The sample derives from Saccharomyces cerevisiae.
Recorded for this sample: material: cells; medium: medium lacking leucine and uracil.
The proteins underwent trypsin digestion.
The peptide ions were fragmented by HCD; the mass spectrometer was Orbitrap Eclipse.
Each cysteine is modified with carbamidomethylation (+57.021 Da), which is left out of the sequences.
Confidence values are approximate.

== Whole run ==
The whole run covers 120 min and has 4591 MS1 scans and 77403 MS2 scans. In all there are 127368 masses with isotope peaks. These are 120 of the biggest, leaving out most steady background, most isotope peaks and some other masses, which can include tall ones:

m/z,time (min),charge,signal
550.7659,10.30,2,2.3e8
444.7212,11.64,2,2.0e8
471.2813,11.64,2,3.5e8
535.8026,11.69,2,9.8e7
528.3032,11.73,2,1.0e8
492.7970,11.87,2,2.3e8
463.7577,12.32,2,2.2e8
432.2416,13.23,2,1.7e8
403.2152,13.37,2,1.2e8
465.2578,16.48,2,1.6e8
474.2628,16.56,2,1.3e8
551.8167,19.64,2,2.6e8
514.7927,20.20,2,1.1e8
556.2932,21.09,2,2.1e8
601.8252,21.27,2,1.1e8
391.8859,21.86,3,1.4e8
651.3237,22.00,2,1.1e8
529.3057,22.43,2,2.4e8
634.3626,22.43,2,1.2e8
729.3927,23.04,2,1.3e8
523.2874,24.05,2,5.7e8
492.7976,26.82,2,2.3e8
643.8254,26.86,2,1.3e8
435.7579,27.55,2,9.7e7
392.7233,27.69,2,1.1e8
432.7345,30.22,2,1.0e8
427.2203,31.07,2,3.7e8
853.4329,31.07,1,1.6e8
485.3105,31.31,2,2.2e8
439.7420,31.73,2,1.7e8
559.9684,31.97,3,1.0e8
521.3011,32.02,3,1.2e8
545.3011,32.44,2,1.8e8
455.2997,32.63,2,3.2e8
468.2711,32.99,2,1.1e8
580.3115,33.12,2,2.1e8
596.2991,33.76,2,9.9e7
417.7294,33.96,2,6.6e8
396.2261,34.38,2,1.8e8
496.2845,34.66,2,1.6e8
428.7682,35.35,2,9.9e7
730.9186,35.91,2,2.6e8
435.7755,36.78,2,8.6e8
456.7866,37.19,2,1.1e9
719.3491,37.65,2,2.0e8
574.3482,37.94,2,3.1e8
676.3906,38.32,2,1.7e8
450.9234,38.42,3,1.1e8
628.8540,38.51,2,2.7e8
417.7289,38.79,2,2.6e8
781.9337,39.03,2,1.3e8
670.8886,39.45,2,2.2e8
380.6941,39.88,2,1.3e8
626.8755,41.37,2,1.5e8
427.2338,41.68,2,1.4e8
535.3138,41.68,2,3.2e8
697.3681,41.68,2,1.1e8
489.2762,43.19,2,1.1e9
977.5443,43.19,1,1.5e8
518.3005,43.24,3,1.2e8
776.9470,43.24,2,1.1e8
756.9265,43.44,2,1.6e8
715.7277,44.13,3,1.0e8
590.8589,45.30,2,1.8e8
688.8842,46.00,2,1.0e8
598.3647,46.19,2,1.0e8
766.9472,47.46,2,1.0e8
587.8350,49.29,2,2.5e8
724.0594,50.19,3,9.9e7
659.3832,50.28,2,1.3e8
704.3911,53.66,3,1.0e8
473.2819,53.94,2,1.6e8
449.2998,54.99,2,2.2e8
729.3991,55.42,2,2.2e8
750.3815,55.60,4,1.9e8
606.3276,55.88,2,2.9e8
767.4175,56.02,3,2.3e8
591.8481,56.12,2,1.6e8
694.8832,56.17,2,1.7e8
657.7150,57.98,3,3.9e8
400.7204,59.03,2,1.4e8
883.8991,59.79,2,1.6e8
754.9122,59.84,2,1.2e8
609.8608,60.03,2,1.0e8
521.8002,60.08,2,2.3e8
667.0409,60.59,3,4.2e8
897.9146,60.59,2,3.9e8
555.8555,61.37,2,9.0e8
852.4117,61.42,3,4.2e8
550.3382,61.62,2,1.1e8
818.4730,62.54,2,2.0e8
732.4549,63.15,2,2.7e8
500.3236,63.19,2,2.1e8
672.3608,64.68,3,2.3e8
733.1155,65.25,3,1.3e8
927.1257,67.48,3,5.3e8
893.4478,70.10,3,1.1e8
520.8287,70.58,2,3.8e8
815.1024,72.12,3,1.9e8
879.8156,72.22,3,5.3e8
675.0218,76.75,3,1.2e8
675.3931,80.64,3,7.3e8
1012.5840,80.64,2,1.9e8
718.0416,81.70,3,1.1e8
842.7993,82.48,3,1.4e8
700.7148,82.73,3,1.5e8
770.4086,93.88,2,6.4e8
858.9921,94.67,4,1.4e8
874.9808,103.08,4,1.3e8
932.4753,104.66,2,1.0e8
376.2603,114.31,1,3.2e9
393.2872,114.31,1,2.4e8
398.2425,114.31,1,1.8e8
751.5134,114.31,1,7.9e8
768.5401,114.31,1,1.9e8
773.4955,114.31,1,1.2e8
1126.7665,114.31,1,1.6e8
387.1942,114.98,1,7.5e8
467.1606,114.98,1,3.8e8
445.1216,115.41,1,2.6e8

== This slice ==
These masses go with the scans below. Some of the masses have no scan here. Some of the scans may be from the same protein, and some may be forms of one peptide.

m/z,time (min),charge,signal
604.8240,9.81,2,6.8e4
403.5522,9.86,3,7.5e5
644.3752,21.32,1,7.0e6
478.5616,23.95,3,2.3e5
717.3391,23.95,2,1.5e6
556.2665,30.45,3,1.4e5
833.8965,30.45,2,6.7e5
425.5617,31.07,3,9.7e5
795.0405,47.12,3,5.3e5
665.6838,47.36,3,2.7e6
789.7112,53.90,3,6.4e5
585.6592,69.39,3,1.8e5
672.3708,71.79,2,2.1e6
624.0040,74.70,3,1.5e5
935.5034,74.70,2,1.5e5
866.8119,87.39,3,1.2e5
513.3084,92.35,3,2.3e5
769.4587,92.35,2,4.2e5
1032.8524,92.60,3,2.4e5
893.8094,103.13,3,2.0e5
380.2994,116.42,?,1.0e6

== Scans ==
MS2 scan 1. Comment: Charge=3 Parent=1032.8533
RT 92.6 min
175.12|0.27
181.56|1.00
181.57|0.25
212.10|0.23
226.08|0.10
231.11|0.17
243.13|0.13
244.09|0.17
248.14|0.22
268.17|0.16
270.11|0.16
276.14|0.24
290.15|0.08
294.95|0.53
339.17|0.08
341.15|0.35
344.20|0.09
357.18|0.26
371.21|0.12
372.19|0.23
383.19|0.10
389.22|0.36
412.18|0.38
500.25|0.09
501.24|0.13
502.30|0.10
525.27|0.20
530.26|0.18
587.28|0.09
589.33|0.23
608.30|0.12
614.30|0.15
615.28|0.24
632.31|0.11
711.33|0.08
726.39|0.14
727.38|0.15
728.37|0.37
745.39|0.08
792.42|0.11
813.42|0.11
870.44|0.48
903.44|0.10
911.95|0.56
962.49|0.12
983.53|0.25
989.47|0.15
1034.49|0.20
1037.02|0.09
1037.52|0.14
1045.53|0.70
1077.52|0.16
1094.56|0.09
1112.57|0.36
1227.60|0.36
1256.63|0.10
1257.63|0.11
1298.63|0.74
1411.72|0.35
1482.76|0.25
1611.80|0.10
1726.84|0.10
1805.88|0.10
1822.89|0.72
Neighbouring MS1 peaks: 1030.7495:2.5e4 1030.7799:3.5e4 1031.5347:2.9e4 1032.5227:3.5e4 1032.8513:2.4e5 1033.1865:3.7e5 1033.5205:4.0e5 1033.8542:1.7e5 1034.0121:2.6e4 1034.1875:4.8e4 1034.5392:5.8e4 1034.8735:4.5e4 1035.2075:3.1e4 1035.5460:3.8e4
Fragment ions:
175.12  y1
290.15  y2
502.30  y4
589.33  y5
726.39  y6
813.42  y7
870.44  y8
983.53  y9
1112.57  y10
1227.60  y11
1298.63  y12
1411.72  y13
1482.76  y14
1611.80  y15
1822.89  y17
911.95  y17^2+
1045.53  y20^2+
276.14  b2
389.22  b3
632.31  b5
745.39  b6
1094.56  y10-H2O
1805.88  y17-NH3
903.44  y17-NH3^2+
1037.02  y20-NH3^2+
371.21  b3-H2O
372.19  b3-NH3
500.25  b4-H2O
501.24  b4-NH3
615.28  b5-NH3
727.38  b6-H2O
728.37  b6-NH3
989.47  b8-H2O
1256.63  b11-H2O
248.14  a2
212.10  int PN
226.08  int EN-H2O
243.13  int LE
244.09  int EN
268.17  int PGL
270.11  int DPG
339.17  int LEN-H2O
341.15  int PNE
357.18  int LEN
383.19  int DPGL
412.18  int PNEA
525.27  int PNEAI
608.30  int PGLPNE
1037.52  y20-NH3^2+ isotope
1257.63  b11-H2O isotope
Proposed sequence: QFLENIFDPGLPNEAIADELGSHSLVDR
Assignment confidence: 0.98
Source protein: Inositol hexakisphosphate and diphosphoinositol-pentakisphosphate kinase (VIP1, Q06685)

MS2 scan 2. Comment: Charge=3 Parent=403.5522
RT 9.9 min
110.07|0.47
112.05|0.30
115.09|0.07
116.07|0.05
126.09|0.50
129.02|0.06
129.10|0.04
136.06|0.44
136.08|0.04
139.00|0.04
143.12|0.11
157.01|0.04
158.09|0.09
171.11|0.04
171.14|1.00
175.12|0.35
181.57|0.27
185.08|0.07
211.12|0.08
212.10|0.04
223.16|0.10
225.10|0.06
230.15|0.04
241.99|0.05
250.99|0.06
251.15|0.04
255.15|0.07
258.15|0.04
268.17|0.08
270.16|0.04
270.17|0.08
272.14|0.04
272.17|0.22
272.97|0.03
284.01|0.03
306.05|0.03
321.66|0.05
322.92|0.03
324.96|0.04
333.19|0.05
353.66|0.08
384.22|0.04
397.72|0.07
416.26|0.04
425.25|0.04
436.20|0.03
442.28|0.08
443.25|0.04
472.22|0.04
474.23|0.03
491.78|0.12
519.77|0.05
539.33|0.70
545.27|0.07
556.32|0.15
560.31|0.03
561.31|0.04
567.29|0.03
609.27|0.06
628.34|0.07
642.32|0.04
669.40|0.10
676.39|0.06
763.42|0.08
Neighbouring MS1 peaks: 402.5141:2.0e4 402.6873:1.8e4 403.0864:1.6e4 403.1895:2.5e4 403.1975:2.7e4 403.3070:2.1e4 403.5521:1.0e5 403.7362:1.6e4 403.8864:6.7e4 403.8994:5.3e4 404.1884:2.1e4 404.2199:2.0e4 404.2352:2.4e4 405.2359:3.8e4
Fragment ions:
175.12  y1
272.17  y2
442.28  y3
539.33  y4
270.17  y4^2+
676.39  y5
763.42  y6
519.77  y9^2+
258.15  b2
158.09  y1-NH3
255.15  y2-NH3
425.25  y3-NH3
143.12  a1
230.15  a2
110.07  immonium H
126.09  immonium K(ac)-NH3
Proposed sequence: K[+42.0106]SSTSHPK[+42.0106]PR
Assignment confidence: 0.90
Source protein: Inositol hexakisphosphate and diphosphoinositol-pentakisphosphate kinase (VIP1, Q06685)

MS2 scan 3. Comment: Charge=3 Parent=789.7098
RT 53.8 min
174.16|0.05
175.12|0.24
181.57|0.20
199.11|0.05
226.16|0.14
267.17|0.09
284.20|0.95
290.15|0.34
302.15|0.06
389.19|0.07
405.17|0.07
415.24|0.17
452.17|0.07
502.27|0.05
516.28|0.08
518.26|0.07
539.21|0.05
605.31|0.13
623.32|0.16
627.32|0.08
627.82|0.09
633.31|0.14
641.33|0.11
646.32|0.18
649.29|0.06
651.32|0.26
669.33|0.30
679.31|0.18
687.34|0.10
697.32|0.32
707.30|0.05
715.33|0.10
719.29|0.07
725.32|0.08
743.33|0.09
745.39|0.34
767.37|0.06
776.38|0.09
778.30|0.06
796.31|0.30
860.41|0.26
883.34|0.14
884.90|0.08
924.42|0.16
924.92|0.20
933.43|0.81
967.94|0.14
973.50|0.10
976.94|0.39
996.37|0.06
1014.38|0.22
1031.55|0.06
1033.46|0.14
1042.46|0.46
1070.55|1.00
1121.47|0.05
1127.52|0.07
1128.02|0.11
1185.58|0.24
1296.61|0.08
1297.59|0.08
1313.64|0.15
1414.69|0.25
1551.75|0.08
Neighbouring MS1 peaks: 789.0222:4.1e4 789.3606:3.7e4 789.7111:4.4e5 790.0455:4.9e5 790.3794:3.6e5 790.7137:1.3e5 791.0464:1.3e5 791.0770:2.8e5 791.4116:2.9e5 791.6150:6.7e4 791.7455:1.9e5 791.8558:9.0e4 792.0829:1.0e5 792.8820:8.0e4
Fragment ions:
175.12  y1
290.15  y2
405.17  y3
518.26  y4
646.32  y5
745.39  y6
860.41  y7
973.50  y8
1070.55  y9
1185.58  y10
1313.64  y11
1414.69  y12
1551.75  y13
776.38  y13^2+
884.90  y15^2+
933.43  y16^2+
976.94  y17^2+
1042.46  y18^2+
1127.52  y19^2+
284.20  b2
415.24  b3
502.27  b4
649.29  b11^2+
1296.61  y11-NH3
767.37  y13-H2O^2+
924.42  y16-H2O^2+
924.92  y16-NH3^2+
967.94  y17-H2O^2+
1033.46  y18-H2O^2+
267.17  b2-NH3
302.15  int K[+42.0106]M
389.19  int K[+42.0106]MS
452.17  int PGCH
1128.02  y19^2+ isotope
Proposed sequence: LK[+42.0106]MSPGCHTQDPLDVQLDDR
Assignment confidence: 0.99
Source protein: Inositol hexakisphosphate and diphosphoinositol-pentakisphosphate kinase (VIP1, Q06685)

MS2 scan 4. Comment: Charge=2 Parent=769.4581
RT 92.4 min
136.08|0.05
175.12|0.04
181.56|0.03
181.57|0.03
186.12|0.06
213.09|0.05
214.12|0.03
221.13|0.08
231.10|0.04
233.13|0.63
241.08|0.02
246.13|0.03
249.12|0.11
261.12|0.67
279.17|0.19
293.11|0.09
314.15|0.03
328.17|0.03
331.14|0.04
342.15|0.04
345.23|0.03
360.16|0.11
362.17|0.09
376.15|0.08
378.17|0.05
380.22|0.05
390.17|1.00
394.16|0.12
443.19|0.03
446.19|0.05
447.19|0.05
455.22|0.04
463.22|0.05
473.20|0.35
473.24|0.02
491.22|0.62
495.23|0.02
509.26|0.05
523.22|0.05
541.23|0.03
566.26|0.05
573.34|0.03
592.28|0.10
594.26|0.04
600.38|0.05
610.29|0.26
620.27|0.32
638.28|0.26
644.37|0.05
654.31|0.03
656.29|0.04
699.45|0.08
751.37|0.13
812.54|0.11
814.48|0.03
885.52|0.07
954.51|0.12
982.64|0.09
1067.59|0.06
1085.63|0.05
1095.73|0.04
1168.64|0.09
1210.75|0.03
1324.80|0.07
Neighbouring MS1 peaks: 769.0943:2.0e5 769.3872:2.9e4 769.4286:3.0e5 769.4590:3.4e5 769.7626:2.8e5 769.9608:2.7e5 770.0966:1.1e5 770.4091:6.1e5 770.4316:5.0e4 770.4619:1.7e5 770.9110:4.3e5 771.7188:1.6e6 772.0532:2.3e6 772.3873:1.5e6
Fragment ions:
175.12  y1
600.38  y5
699.45  y6
812.54  y7
982.64  y8
1095.73  y9
1210.75  y10
1324.80  y11
214.12  b2
443.19  b4
186.12  a2
Proposed sequence: NVNDLK[+42.0106]IVLQALR
Assignment confidence: 0.90
Source protein: Inositol hexakisphosphate and diphosphoinositol-pentakisphosphate kinase (VIP1, Q06685)

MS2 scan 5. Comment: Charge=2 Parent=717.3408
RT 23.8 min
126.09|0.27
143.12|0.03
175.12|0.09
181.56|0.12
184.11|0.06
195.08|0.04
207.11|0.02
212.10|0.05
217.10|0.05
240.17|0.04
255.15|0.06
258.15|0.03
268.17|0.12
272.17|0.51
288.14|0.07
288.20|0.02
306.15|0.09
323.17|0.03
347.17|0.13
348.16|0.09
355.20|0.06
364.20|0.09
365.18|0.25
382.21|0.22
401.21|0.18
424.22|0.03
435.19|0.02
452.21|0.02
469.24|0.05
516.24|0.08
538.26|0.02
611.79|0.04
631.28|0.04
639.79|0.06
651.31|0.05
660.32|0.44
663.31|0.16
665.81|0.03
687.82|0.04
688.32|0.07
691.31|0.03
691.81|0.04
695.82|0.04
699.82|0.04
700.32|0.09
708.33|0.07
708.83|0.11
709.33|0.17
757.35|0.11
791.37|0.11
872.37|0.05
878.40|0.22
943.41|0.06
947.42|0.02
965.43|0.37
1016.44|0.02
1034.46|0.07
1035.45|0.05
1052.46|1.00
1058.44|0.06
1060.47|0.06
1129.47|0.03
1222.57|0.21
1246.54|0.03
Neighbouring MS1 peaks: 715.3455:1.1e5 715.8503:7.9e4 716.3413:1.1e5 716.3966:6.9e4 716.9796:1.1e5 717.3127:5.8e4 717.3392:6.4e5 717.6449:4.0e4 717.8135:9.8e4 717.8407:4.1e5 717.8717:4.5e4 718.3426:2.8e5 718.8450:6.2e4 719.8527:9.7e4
Fragment ions:
175.12  y1
272.17  y2
401.21  y3
516.24  y4
663.31  y5
791.37  y6
878.40  y7
965.43  y8
1052.46  y9
1222.57  y10
611.79  y10^2+
660.32  y11^2+
212.10  b2
382.21  b3
469.24  b4
255.15  y2-NH3
947.42  y8-H2O
1034.46  y9-H2O
1035.45  y9-NH3
651.31  y11-H2O^2+
195.08  b2-NH3
364.20  b3-H2O
365.18  b3-NH3
452.21  b4-NH3
538.26  b5-H2O
1016.44  b9-NH3
184.11  a2
708.33  prec-H2O^2+
708.83  prec-NH3^2+
240.17  int PK[+42.0106]-CO
258.15  int K[+42.0106]S
268.17  int PK[+42.0106]
355.20  int PK[+42.0106]S
126.09  immonium K(ac)-NH3
143.12  immonium K(ac)
709.33  prec-NH3^2+ isotope
Proposed sequence: NPK[+42.0106]SSSQFDEPR
Assignment confidence: 0.99
Source protein: Inositol hexakisphosphate and diphosphoinositol-pentakisphosphate kinase (VIP1, Q06685)

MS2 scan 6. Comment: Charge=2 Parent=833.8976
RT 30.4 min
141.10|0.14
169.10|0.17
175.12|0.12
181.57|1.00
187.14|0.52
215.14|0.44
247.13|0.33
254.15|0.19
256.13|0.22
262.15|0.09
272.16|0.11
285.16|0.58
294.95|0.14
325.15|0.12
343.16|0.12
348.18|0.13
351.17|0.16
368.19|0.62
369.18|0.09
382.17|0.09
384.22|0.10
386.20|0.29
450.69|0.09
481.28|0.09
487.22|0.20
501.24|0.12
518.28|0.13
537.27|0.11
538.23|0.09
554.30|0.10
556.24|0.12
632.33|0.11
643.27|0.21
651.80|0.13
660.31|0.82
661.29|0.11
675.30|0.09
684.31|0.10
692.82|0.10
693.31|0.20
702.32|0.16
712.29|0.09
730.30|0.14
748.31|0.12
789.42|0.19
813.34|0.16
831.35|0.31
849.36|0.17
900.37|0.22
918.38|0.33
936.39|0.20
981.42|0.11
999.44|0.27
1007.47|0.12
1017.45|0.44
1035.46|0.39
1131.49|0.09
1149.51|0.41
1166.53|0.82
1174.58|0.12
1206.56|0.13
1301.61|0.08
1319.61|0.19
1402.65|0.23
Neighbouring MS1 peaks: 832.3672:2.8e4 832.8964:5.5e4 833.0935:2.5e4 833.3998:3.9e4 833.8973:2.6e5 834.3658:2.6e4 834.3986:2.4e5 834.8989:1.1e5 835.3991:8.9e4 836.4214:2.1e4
Fragment ions:
247.13  y2
348.18  y3
518.28  y4
632.33  y5
169.10  b2
256.13  b3
343.16  b4
487.22  b6
661.29  b8
748.31  b9
849.36  b10
936.39  b11
1035.46  b12
1149.51  b13
1319.61  b14
660.31  b14^2+
325.15  b4-H2O
382.17  b5-H2O
556.24  b7-H2O
643.27  b8-H2O
730.30  b9-H2O
831.35  b10-H2O
918.38  b11-H2O
1017.45  b12-H2O
1131.49  b13-H2O
1301.61  b14-H2O
651.80  b14-NH3^2+
1402.65  b15-H2O
702.32  b15-NH3^2+
141.10  a2
1007.47  a12
187.14  int TL-CO
215.14  int TL
254.15  int K[+42.0106]T-H2O
272.16  int K[+42.0106]T
285.16  int NK[+42.0106]
368.19  int NK[+42.0106]T-H2O
384.22  int VNK[+42.0106]
386.20  int NK[+42.0106]T
Proposed sequence: PASSGSSSSTSVNK[+42.0106]TLD
Assignment confidence: 0.99
Source protein: Inositol hexakisphosphate and diphosphoinositol-pentakisphosphate kinase (VIP1, Q06685)

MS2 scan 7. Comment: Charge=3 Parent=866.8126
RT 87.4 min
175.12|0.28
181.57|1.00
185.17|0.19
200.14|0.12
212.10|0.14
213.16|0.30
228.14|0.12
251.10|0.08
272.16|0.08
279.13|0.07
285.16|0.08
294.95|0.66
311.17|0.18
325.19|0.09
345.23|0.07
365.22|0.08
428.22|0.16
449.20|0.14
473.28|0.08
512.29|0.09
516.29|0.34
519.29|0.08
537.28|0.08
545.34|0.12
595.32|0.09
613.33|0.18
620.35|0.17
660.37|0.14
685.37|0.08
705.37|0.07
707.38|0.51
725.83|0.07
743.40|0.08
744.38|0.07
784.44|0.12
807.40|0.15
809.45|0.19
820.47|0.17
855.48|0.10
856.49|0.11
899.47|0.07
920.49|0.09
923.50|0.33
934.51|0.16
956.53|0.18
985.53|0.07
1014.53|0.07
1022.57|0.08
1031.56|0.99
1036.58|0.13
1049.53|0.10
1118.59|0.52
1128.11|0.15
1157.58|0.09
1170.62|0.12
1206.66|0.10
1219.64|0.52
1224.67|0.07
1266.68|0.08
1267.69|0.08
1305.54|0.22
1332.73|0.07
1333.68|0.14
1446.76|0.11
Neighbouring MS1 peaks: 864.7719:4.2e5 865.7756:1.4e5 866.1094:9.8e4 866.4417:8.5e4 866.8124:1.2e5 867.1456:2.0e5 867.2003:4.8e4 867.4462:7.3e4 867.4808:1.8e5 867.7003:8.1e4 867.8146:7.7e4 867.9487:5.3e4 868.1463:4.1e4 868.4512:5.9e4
Fragment ions:
175.12  y1
345.23  y2
473.28  y3
620.35  y4
707.38  y5
820.47  y6
934.51  y7
1031.56  y8
516.29  y8^2+
1118.59  y9
1219.64  y10
1332.73  y11
1446.76  y12
1128.11  y19^2+
213.16  b2
855.48  b7
956.53  b8
784.44  b14^2+
1014.53  y8-NH3
185.17  a2
200.14  int NI-CO
212.10  int PN
228.14  int NI
311.17  int PVN
325.19  int PNL
365.22  int PPK[+42.0106]
512.29  int PPK[+42.0106]F
613.33  int PPK[+42.0106]FT
856.49  b7 isotope
Proposed sequence: VIMPPK[+42.0106]FTPVNITSPNLSFQK[+42.0106]R
Assignment confidence: 0.85
Source protein: Inositol hexakisphosphate and diphosphoinositol-pentakisphosphate kinase (VIP1, Q06685)

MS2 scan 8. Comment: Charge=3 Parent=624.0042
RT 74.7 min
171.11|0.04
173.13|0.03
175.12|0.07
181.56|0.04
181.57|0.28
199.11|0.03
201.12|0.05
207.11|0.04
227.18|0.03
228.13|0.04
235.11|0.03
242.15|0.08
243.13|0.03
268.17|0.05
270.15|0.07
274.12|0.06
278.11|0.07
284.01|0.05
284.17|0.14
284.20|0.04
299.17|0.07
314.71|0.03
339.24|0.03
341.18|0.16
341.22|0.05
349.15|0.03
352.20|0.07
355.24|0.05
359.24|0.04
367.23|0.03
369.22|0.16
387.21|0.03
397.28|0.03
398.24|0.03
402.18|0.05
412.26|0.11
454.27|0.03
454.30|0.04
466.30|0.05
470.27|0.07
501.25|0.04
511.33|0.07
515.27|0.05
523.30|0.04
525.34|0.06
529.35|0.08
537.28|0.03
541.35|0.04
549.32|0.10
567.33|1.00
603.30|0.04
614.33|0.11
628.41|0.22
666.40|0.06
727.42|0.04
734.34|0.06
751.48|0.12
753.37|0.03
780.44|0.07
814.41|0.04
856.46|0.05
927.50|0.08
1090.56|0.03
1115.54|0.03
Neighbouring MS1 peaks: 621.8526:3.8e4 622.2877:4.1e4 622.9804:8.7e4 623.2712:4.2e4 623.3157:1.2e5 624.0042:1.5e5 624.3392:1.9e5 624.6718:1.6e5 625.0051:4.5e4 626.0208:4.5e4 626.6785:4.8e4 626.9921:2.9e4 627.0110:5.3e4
Fragment ions:
175.12  y1
369.22  y3
470.27  y4
567.33  y5
284.17  y5^2+
666.40  y6
780.44  y7
274.12  b2
387.21  b3
515.27  b4
614.33  b5
727.42  b6
856.46  b7
927.50  b8
1090.56  b9
352.20  y3-NH3
549.32  y5-H2O
171.11  int PT-CO
199.11  int PT
207.11  int AY-CO
228.13  int QV
235.11  int AY
242.15  int LQ
243.13  int LE
278.11  int YN
341.22  int LQV
349.15  int AYN
402.18  int CLQ
454.30  int LQVL
501.25  int CLQV
Proposed sequence: LCLQVLEAYNVPTPPR
Assignment confidence: 0.99
Source protein: Inositol hexakisphosphate and diphosphoinositol-pentakisphosphate kinase (VIP1, Q06685)

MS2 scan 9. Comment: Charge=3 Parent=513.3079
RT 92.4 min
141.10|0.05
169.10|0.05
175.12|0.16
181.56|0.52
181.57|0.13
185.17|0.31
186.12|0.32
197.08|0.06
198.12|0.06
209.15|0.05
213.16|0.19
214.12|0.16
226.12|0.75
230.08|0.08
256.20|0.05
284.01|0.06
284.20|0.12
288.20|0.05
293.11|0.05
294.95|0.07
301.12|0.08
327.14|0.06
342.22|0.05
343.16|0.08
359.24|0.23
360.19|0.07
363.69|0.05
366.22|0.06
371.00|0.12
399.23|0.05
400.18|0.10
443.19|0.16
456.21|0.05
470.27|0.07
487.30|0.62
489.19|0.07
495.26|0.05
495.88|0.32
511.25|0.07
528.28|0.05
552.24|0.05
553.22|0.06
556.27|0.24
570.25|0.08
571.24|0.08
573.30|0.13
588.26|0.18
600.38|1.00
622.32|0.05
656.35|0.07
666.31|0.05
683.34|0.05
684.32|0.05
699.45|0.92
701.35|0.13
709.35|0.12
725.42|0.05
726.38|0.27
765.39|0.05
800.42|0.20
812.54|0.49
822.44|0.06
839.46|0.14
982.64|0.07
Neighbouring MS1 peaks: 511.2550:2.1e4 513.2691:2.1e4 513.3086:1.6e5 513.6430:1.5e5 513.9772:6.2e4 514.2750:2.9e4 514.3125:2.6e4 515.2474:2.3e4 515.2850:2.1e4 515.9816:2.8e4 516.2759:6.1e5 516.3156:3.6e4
The same neutral mass as scan 4, at another charge and at about the same time. Recurring here: scan 4's b2, b4, y1, y5, y6, y7 and y8.
Fragment ions:
175.12  y1
288.20  y2
359.24  y3
487.30  y4
600.38  y5
699.45  y6
812.54  y7
982.64  y8
214.12  b2
443.19  b4
556.27  b5
726.38  b6
363.69  b6^2+
839.46  b7
342.22  y3-NH3
470.27  y4-NH3
709.35  b6-NH3
822.44  b7-NH3
186.12  a2
528.28  a5
185.17  int IV-CO
213.16  int IV
230.08  int ND
256.20  int LK[+42.0106]-CO
284.20  int LK[+42.0106]
343.16  int NDL
Proposed sequence: NVNDLK[+42.0106]IVLQALR
Assignment confidence: 0.99
Source protein: Inositol hexakisphosphate and diphosphoinositol-pentakisphosphate kinase (VIP1, Q06685)

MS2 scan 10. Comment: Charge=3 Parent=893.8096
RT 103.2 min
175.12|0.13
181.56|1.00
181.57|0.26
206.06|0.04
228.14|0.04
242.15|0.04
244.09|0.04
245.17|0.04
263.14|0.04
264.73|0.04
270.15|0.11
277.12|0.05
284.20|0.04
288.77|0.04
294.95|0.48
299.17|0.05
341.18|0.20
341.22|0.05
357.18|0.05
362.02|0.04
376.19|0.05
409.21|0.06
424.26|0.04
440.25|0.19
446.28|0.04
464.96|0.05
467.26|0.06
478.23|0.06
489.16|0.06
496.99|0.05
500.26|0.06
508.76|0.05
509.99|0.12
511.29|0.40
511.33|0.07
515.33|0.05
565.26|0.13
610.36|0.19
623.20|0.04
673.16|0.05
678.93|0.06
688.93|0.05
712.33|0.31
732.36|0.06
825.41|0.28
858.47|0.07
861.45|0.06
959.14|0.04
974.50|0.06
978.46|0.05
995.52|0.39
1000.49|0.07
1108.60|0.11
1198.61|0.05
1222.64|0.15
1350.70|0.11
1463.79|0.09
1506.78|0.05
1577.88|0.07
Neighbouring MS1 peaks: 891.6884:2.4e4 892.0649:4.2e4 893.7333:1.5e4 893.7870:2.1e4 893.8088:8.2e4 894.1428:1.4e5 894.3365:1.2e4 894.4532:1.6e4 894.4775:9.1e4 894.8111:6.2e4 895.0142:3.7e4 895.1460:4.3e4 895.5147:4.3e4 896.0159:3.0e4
Fragment ions:
175.12  y1
478.23  y4
565.26  y5
712.33  y6
825.41  y7
995.52  y8
1108.60  y9
1222.64  y10
1350.70  y11
1463.79  y12
244.09  b2
732.36  b6
508.76  b8^2+
489.16  b4-NH3
1198.61  b10-H2O
341.22  int LLN
376.19  int FDL
511.33  int LLNK[+42.0106]
Proposed sequence: QDFDLLNK[+42.0106]SILQNIK[+42.0106]IFSSSER
Assignment confidence: 0.90
Source protein: Inositol hexakisphosphate and diphosphoinositol-pentakisphosphate kinase (VIP1, Q06685)

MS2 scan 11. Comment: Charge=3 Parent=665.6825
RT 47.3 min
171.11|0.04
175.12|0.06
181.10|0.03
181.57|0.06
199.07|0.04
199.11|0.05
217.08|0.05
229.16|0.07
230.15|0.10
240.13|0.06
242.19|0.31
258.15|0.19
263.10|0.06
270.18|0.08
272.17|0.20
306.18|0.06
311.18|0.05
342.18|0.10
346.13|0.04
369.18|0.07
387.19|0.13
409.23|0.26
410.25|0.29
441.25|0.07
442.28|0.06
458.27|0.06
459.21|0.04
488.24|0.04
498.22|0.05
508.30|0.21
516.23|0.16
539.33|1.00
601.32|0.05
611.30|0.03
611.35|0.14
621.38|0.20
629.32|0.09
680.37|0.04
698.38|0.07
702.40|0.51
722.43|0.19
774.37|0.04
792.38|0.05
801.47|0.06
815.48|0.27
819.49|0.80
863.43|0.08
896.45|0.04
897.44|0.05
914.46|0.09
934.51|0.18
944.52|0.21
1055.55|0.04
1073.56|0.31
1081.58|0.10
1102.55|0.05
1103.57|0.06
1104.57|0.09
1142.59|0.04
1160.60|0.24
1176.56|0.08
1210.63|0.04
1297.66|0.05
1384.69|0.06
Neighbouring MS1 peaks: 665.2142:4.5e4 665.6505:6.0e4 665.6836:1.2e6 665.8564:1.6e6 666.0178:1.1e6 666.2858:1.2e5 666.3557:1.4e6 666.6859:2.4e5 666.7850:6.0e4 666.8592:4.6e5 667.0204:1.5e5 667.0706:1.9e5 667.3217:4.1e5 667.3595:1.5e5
Fragment ions:
175.12  y1
272.17  y2
409.23  y3
508.30  y4
621.38  y5
722.43  y6
819.49  y7
410.25  y7^2+
934.51  y8
1081.58  y9
1210.63  y10
1297.66  y11
1384.69  y12
863.43  y15^2+
171.11  b1
270.18  b2
441.25  b4
611.35  b5
306.18  b5^2+
698.38  b6
914.46  b8
1176.56  b10
801.47  y7-H2O
680.37  b6-H2O
896.45  b8-H2O
897.44  b8-NH3
242.19  a2
181.10  int PT-H2O
199.07  int SE-H2O
199.11  int PT
217.08  int SE
230.15  int K[+42.0106]S-CO
240.13  int K[+42.0106]S-H2O
258.15  int K[+42.0106]S
263.10  int FD
342.18  int GNK[+42.0106]
Proposed sequence: [+42.0106]-KVGNK[+42.0106]SSEFDPTLVHPR
Assignment confidence: 0.70
Alternatives: K[+42.0106]VGNK[+42.0106]SSEFDPTLVHPR (prob. 0.15)
Source protein: Inositol hexakisphosphate and diphosphoinositol-pentakisphosphate kinase (VIP1, Q06685)

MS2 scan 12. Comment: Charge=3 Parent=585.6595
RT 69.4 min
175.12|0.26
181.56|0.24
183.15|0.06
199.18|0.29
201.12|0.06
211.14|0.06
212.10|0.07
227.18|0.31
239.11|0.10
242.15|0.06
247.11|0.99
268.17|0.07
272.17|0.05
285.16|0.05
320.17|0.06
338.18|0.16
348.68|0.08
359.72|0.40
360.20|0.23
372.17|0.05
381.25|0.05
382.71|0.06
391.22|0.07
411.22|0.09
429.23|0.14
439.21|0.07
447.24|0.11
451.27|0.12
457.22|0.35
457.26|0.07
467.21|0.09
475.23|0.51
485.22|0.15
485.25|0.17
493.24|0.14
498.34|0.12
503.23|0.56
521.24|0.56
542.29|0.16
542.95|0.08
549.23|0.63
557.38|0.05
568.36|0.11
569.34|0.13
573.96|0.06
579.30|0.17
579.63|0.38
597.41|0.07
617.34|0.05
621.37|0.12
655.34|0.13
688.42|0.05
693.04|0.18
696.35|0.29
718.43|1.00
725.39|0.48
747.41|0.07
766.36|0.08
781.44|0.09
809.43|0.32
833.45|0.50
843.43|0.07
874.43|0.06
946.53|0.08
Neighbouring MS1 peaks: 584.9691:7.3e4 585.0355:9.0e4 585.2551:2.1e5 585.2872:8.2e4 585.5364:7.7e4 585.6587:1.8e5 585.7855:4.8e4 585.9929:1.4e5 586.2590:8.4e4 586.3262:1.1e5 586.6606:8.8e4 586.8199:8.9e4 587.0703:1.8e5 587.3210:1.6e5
Fragment ions:
175.12  y1
451.27  y3
621.37  y4
718.43  y5
359.72  y5^2+
833.45  y6
946.53  y7
201.12  b2
338.18  b3
485.25  b4
696.35  b6
348.68  b6^2+
809.43  b7
320.17  b3-H2O
457.26  a4
781.44  a7
372.17  int SHF
381.25  int PK[+42.0106]L
Proposed sequence: ISHFPNLIDPK[+42.0106]LYR
Assignment confidence: 0.99
Source protein: Protein virilizer (VIR1, P53185)

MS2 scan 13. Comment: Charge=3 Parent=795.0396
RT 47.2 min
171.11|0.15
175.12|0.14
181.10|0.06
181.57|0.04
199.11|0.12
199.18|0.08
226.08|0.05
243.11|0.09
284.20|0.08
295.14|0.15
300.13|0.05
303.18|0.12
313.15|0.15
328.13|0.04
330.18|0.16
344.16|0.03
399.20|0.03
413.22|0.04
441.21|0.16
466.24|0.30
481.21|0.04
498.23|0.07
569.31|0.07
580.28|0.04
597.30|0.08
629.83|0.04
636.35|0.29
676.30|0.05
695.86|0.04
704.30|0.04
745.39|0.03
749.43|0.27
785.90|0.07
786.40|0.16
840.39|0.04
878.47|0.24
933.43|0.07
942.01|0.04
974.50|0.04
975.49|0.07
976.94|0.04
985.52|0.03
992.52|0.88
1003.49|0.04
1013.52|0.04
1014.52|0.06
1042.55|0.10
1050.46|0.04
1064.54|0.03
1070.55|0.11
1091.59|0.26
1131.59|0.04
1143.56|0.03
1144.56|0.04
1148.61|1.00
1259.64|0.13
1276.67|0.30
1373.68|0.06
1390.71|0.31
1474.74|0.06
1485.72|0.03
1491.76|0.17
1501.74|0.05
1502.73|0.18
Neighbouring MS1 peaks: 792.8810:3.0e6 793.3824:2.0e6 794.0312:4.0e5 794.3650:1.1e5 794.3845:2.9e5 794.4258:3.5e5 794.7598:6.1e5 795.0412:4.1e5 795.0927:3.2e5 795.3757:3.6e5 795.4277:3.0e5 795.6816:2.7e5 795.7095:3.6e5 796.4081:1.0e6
Relative to scan 3, the neutral mass is about 15.99 Da heavier. The peaks in common include scan 3's b2, y1, y6, y9 and y17^2+. Shifted by that mass, divided by the ion's charge: that scan's y18^2+ to 1050.46.
Fragment ions:
175.12  y1
745.39  y6
1070.55  y9
976.94  y17^2+
1050.46  y18^2+
284.20  b2
933.43  b16^2+
597.30  b5-H2O
Proposed sequence: LK[+42.0106]M[+15.9949]SPGCHTQDPLDVQLDDR
Assignment confidence: 0.85
Source protein: Inositol hexakisphosphate and diphosphoinositol-pentakisphosphate kinase (VIP1, Q06685)

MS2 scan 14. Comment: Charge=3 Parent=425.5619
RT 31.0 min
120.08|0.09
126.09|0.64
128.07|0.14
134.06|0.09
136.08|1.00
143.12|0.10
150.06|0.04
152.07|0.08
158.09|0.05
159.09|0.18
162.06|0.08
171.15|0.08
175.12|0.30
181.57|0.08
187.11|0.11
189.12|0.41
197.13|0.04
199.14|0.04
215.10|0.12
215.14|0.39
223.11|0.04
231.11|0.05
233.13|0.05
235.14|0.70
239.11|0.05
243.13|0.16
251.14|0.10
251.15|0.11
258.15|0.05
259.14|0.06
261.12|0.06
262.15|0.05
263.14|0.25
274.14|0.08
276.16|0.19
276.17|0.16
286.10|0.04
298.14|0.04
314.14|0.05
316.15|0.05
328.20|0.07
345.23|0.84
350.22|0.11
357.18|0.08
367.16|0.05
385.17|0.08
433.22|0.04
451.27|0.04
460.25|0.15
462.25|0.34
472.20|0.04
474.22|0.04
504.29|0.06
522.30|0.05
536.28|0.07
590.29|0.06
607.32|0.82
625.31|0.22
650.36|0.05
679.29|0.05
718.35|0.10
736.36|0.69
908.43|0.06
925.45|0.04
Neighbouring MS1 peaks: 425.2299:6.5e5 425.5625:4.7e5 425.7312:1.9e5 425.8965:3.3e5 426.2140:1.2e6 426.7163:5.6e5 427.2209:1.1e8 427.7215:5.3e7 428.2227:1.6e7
Fragment ions:
175.12  y1
276.17  y2
462.25  y3
625.31  y4
925.45  y7
350.22  b3
451.27  b4
522.30  b5
650.36  b6
158.09  y1-NH3
259.14  y2-NH3
223.11  y3-NH3^2+
908.43  y7-NH3
504.29  b5-H2O
136.08  immonium Y
159.09  immonium W
Proposed sequence: VLHTAQYWTR
Assignment confidence: 0.99
Source protein: Inositol hexakisphosphate and diphosphoinositol-pentakisphosphate kinase (VIP1, Q06685)

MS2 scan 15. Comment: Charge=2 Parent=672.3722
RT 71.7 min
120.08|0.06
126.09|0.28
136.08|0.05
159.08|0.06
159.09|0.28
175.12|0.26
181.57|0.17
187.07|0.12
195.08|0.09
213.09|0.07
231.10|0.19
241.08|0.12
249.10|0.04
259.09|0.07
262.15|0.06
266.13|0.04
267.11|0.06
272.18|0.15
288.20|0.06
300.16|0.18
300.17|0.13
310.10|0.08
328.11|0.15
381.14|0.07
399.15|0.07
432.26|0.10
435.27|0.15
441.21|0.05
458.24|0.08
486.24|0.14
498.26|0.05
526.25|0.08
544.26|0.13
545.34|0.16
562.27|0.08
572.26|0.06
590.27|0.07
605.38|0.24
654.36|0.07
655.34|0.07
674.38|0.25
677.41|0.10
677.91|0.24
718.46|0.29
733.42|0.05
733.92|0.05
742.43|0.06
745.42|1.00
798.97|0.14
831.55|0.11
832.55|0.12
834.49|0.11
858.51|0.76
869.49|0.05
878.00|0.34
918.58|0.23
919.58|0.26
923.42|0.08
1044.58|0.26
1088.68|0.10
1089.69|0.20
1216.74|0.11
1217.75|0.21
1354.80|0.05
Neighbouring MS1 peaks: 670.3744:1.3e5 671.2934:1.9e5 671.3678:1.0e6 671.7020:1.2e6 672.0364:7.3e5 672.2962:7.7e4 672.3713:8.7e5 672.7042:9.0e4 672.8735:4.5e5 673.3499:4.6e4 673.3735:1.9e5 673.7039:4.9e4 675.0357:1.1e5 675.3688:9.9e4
Fragment ions:
175.12  y1
262.15  y2
432.26  y3
545.34  y4
674.38  y5
745.42  y6
858.51  y7
1044.58  y8
187.07  b2
300.16  b3
486.24  b4
159.08  a2
458.24  a4
126.09  immonium K(ac)-NH3
159.09  immonium W
Proposed sequence: GELWIAEIK[+42.0106]SR
Assignment confidence: 0.99
Source protein: 25S rRNA (adenine(645)-N(1))-methyltransferase (RRP8, P38961)

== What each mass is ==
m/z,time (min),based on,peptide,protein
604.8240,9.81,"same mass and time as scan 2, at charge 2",K[+42.0106]SSTSHPK[+42.0106]PR,VIP1
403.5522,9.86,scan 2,K[+42.0106]SSTSHPK[+42.0106]PR,VIP1
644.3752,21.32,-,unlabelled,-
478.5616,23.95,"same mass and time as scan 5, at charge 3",NPK[+42.0106]SSSQFDEPR,VIP1
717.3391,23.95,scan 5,NPK[+42.0106]SSSQFDEPR,VIP1
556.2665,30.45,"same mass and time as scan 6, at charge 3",PASSGSSSSTSVNK[+42.0106]TLD,VIP1
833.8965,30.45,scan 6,PASSGSSSSTSVNK[+42.0106]TLD,VIP1
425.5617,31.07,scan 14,VLHTAQYWTR,VIP1
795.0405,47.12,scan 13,LK[+42.0106]M[+15.9949]SPGCHTQDPLDVQLDDR,VIP1
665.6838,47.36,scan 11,[+42.0106]-KVGNK[+42.0106]SSEFDPTLVHPR (site uncertain),VIP1
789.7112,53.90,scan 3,LK[+42.0106]MSPGCHTQDPLDVQLDDR,VIP1
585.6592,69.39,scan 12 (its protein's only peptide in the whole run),ISHFPNLIDPK[+42.0106]LYR,VIR1 (rests on one peptide)
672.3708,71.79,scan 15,GELWIAEIK[+42.0106]SR,RRP8
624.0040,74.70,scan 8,LCLQVLEAYNVPTPPR,VIP1
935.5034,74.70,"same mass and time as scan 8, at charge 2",LCLQVLEAYNVPTPPR,VIP1
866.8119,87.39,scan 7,VIMPPK[+42.0106]FTPVNITSPNLSFQK[+42.0106]R,VIP1
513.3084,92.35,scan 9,NVNDLK[+42.0106]IVLQALR,VIP1
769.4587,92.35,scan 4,NVNDLK[+42.0106]IVLQALR,VIP1
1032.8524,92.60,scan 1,QFLENIFDPGLPNEAIADELGSHSLVDR,VIP1
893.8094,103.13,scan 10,QDFDLLNK[+42.0106]SILQNIK[+42.0106]IFSSSER,VIP1
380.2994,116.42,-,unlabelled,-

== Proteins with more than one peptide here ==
- Scans 1, 2, 3, 4, 5, 6, 7, 8, 9, 10, 11, 13 and 14: 11 peptides of Inositol hexakisphosphate and diphosphoinositol-pentakisphosphate kinase (VIP1, Q06685). These scans cover residues 174-183, 280-295, 378-394, 581-593, 666-687, 689-698, 839-866, 913-924, 1044-1063, 1094-1115 and 1130-1146 of its 1146 residues.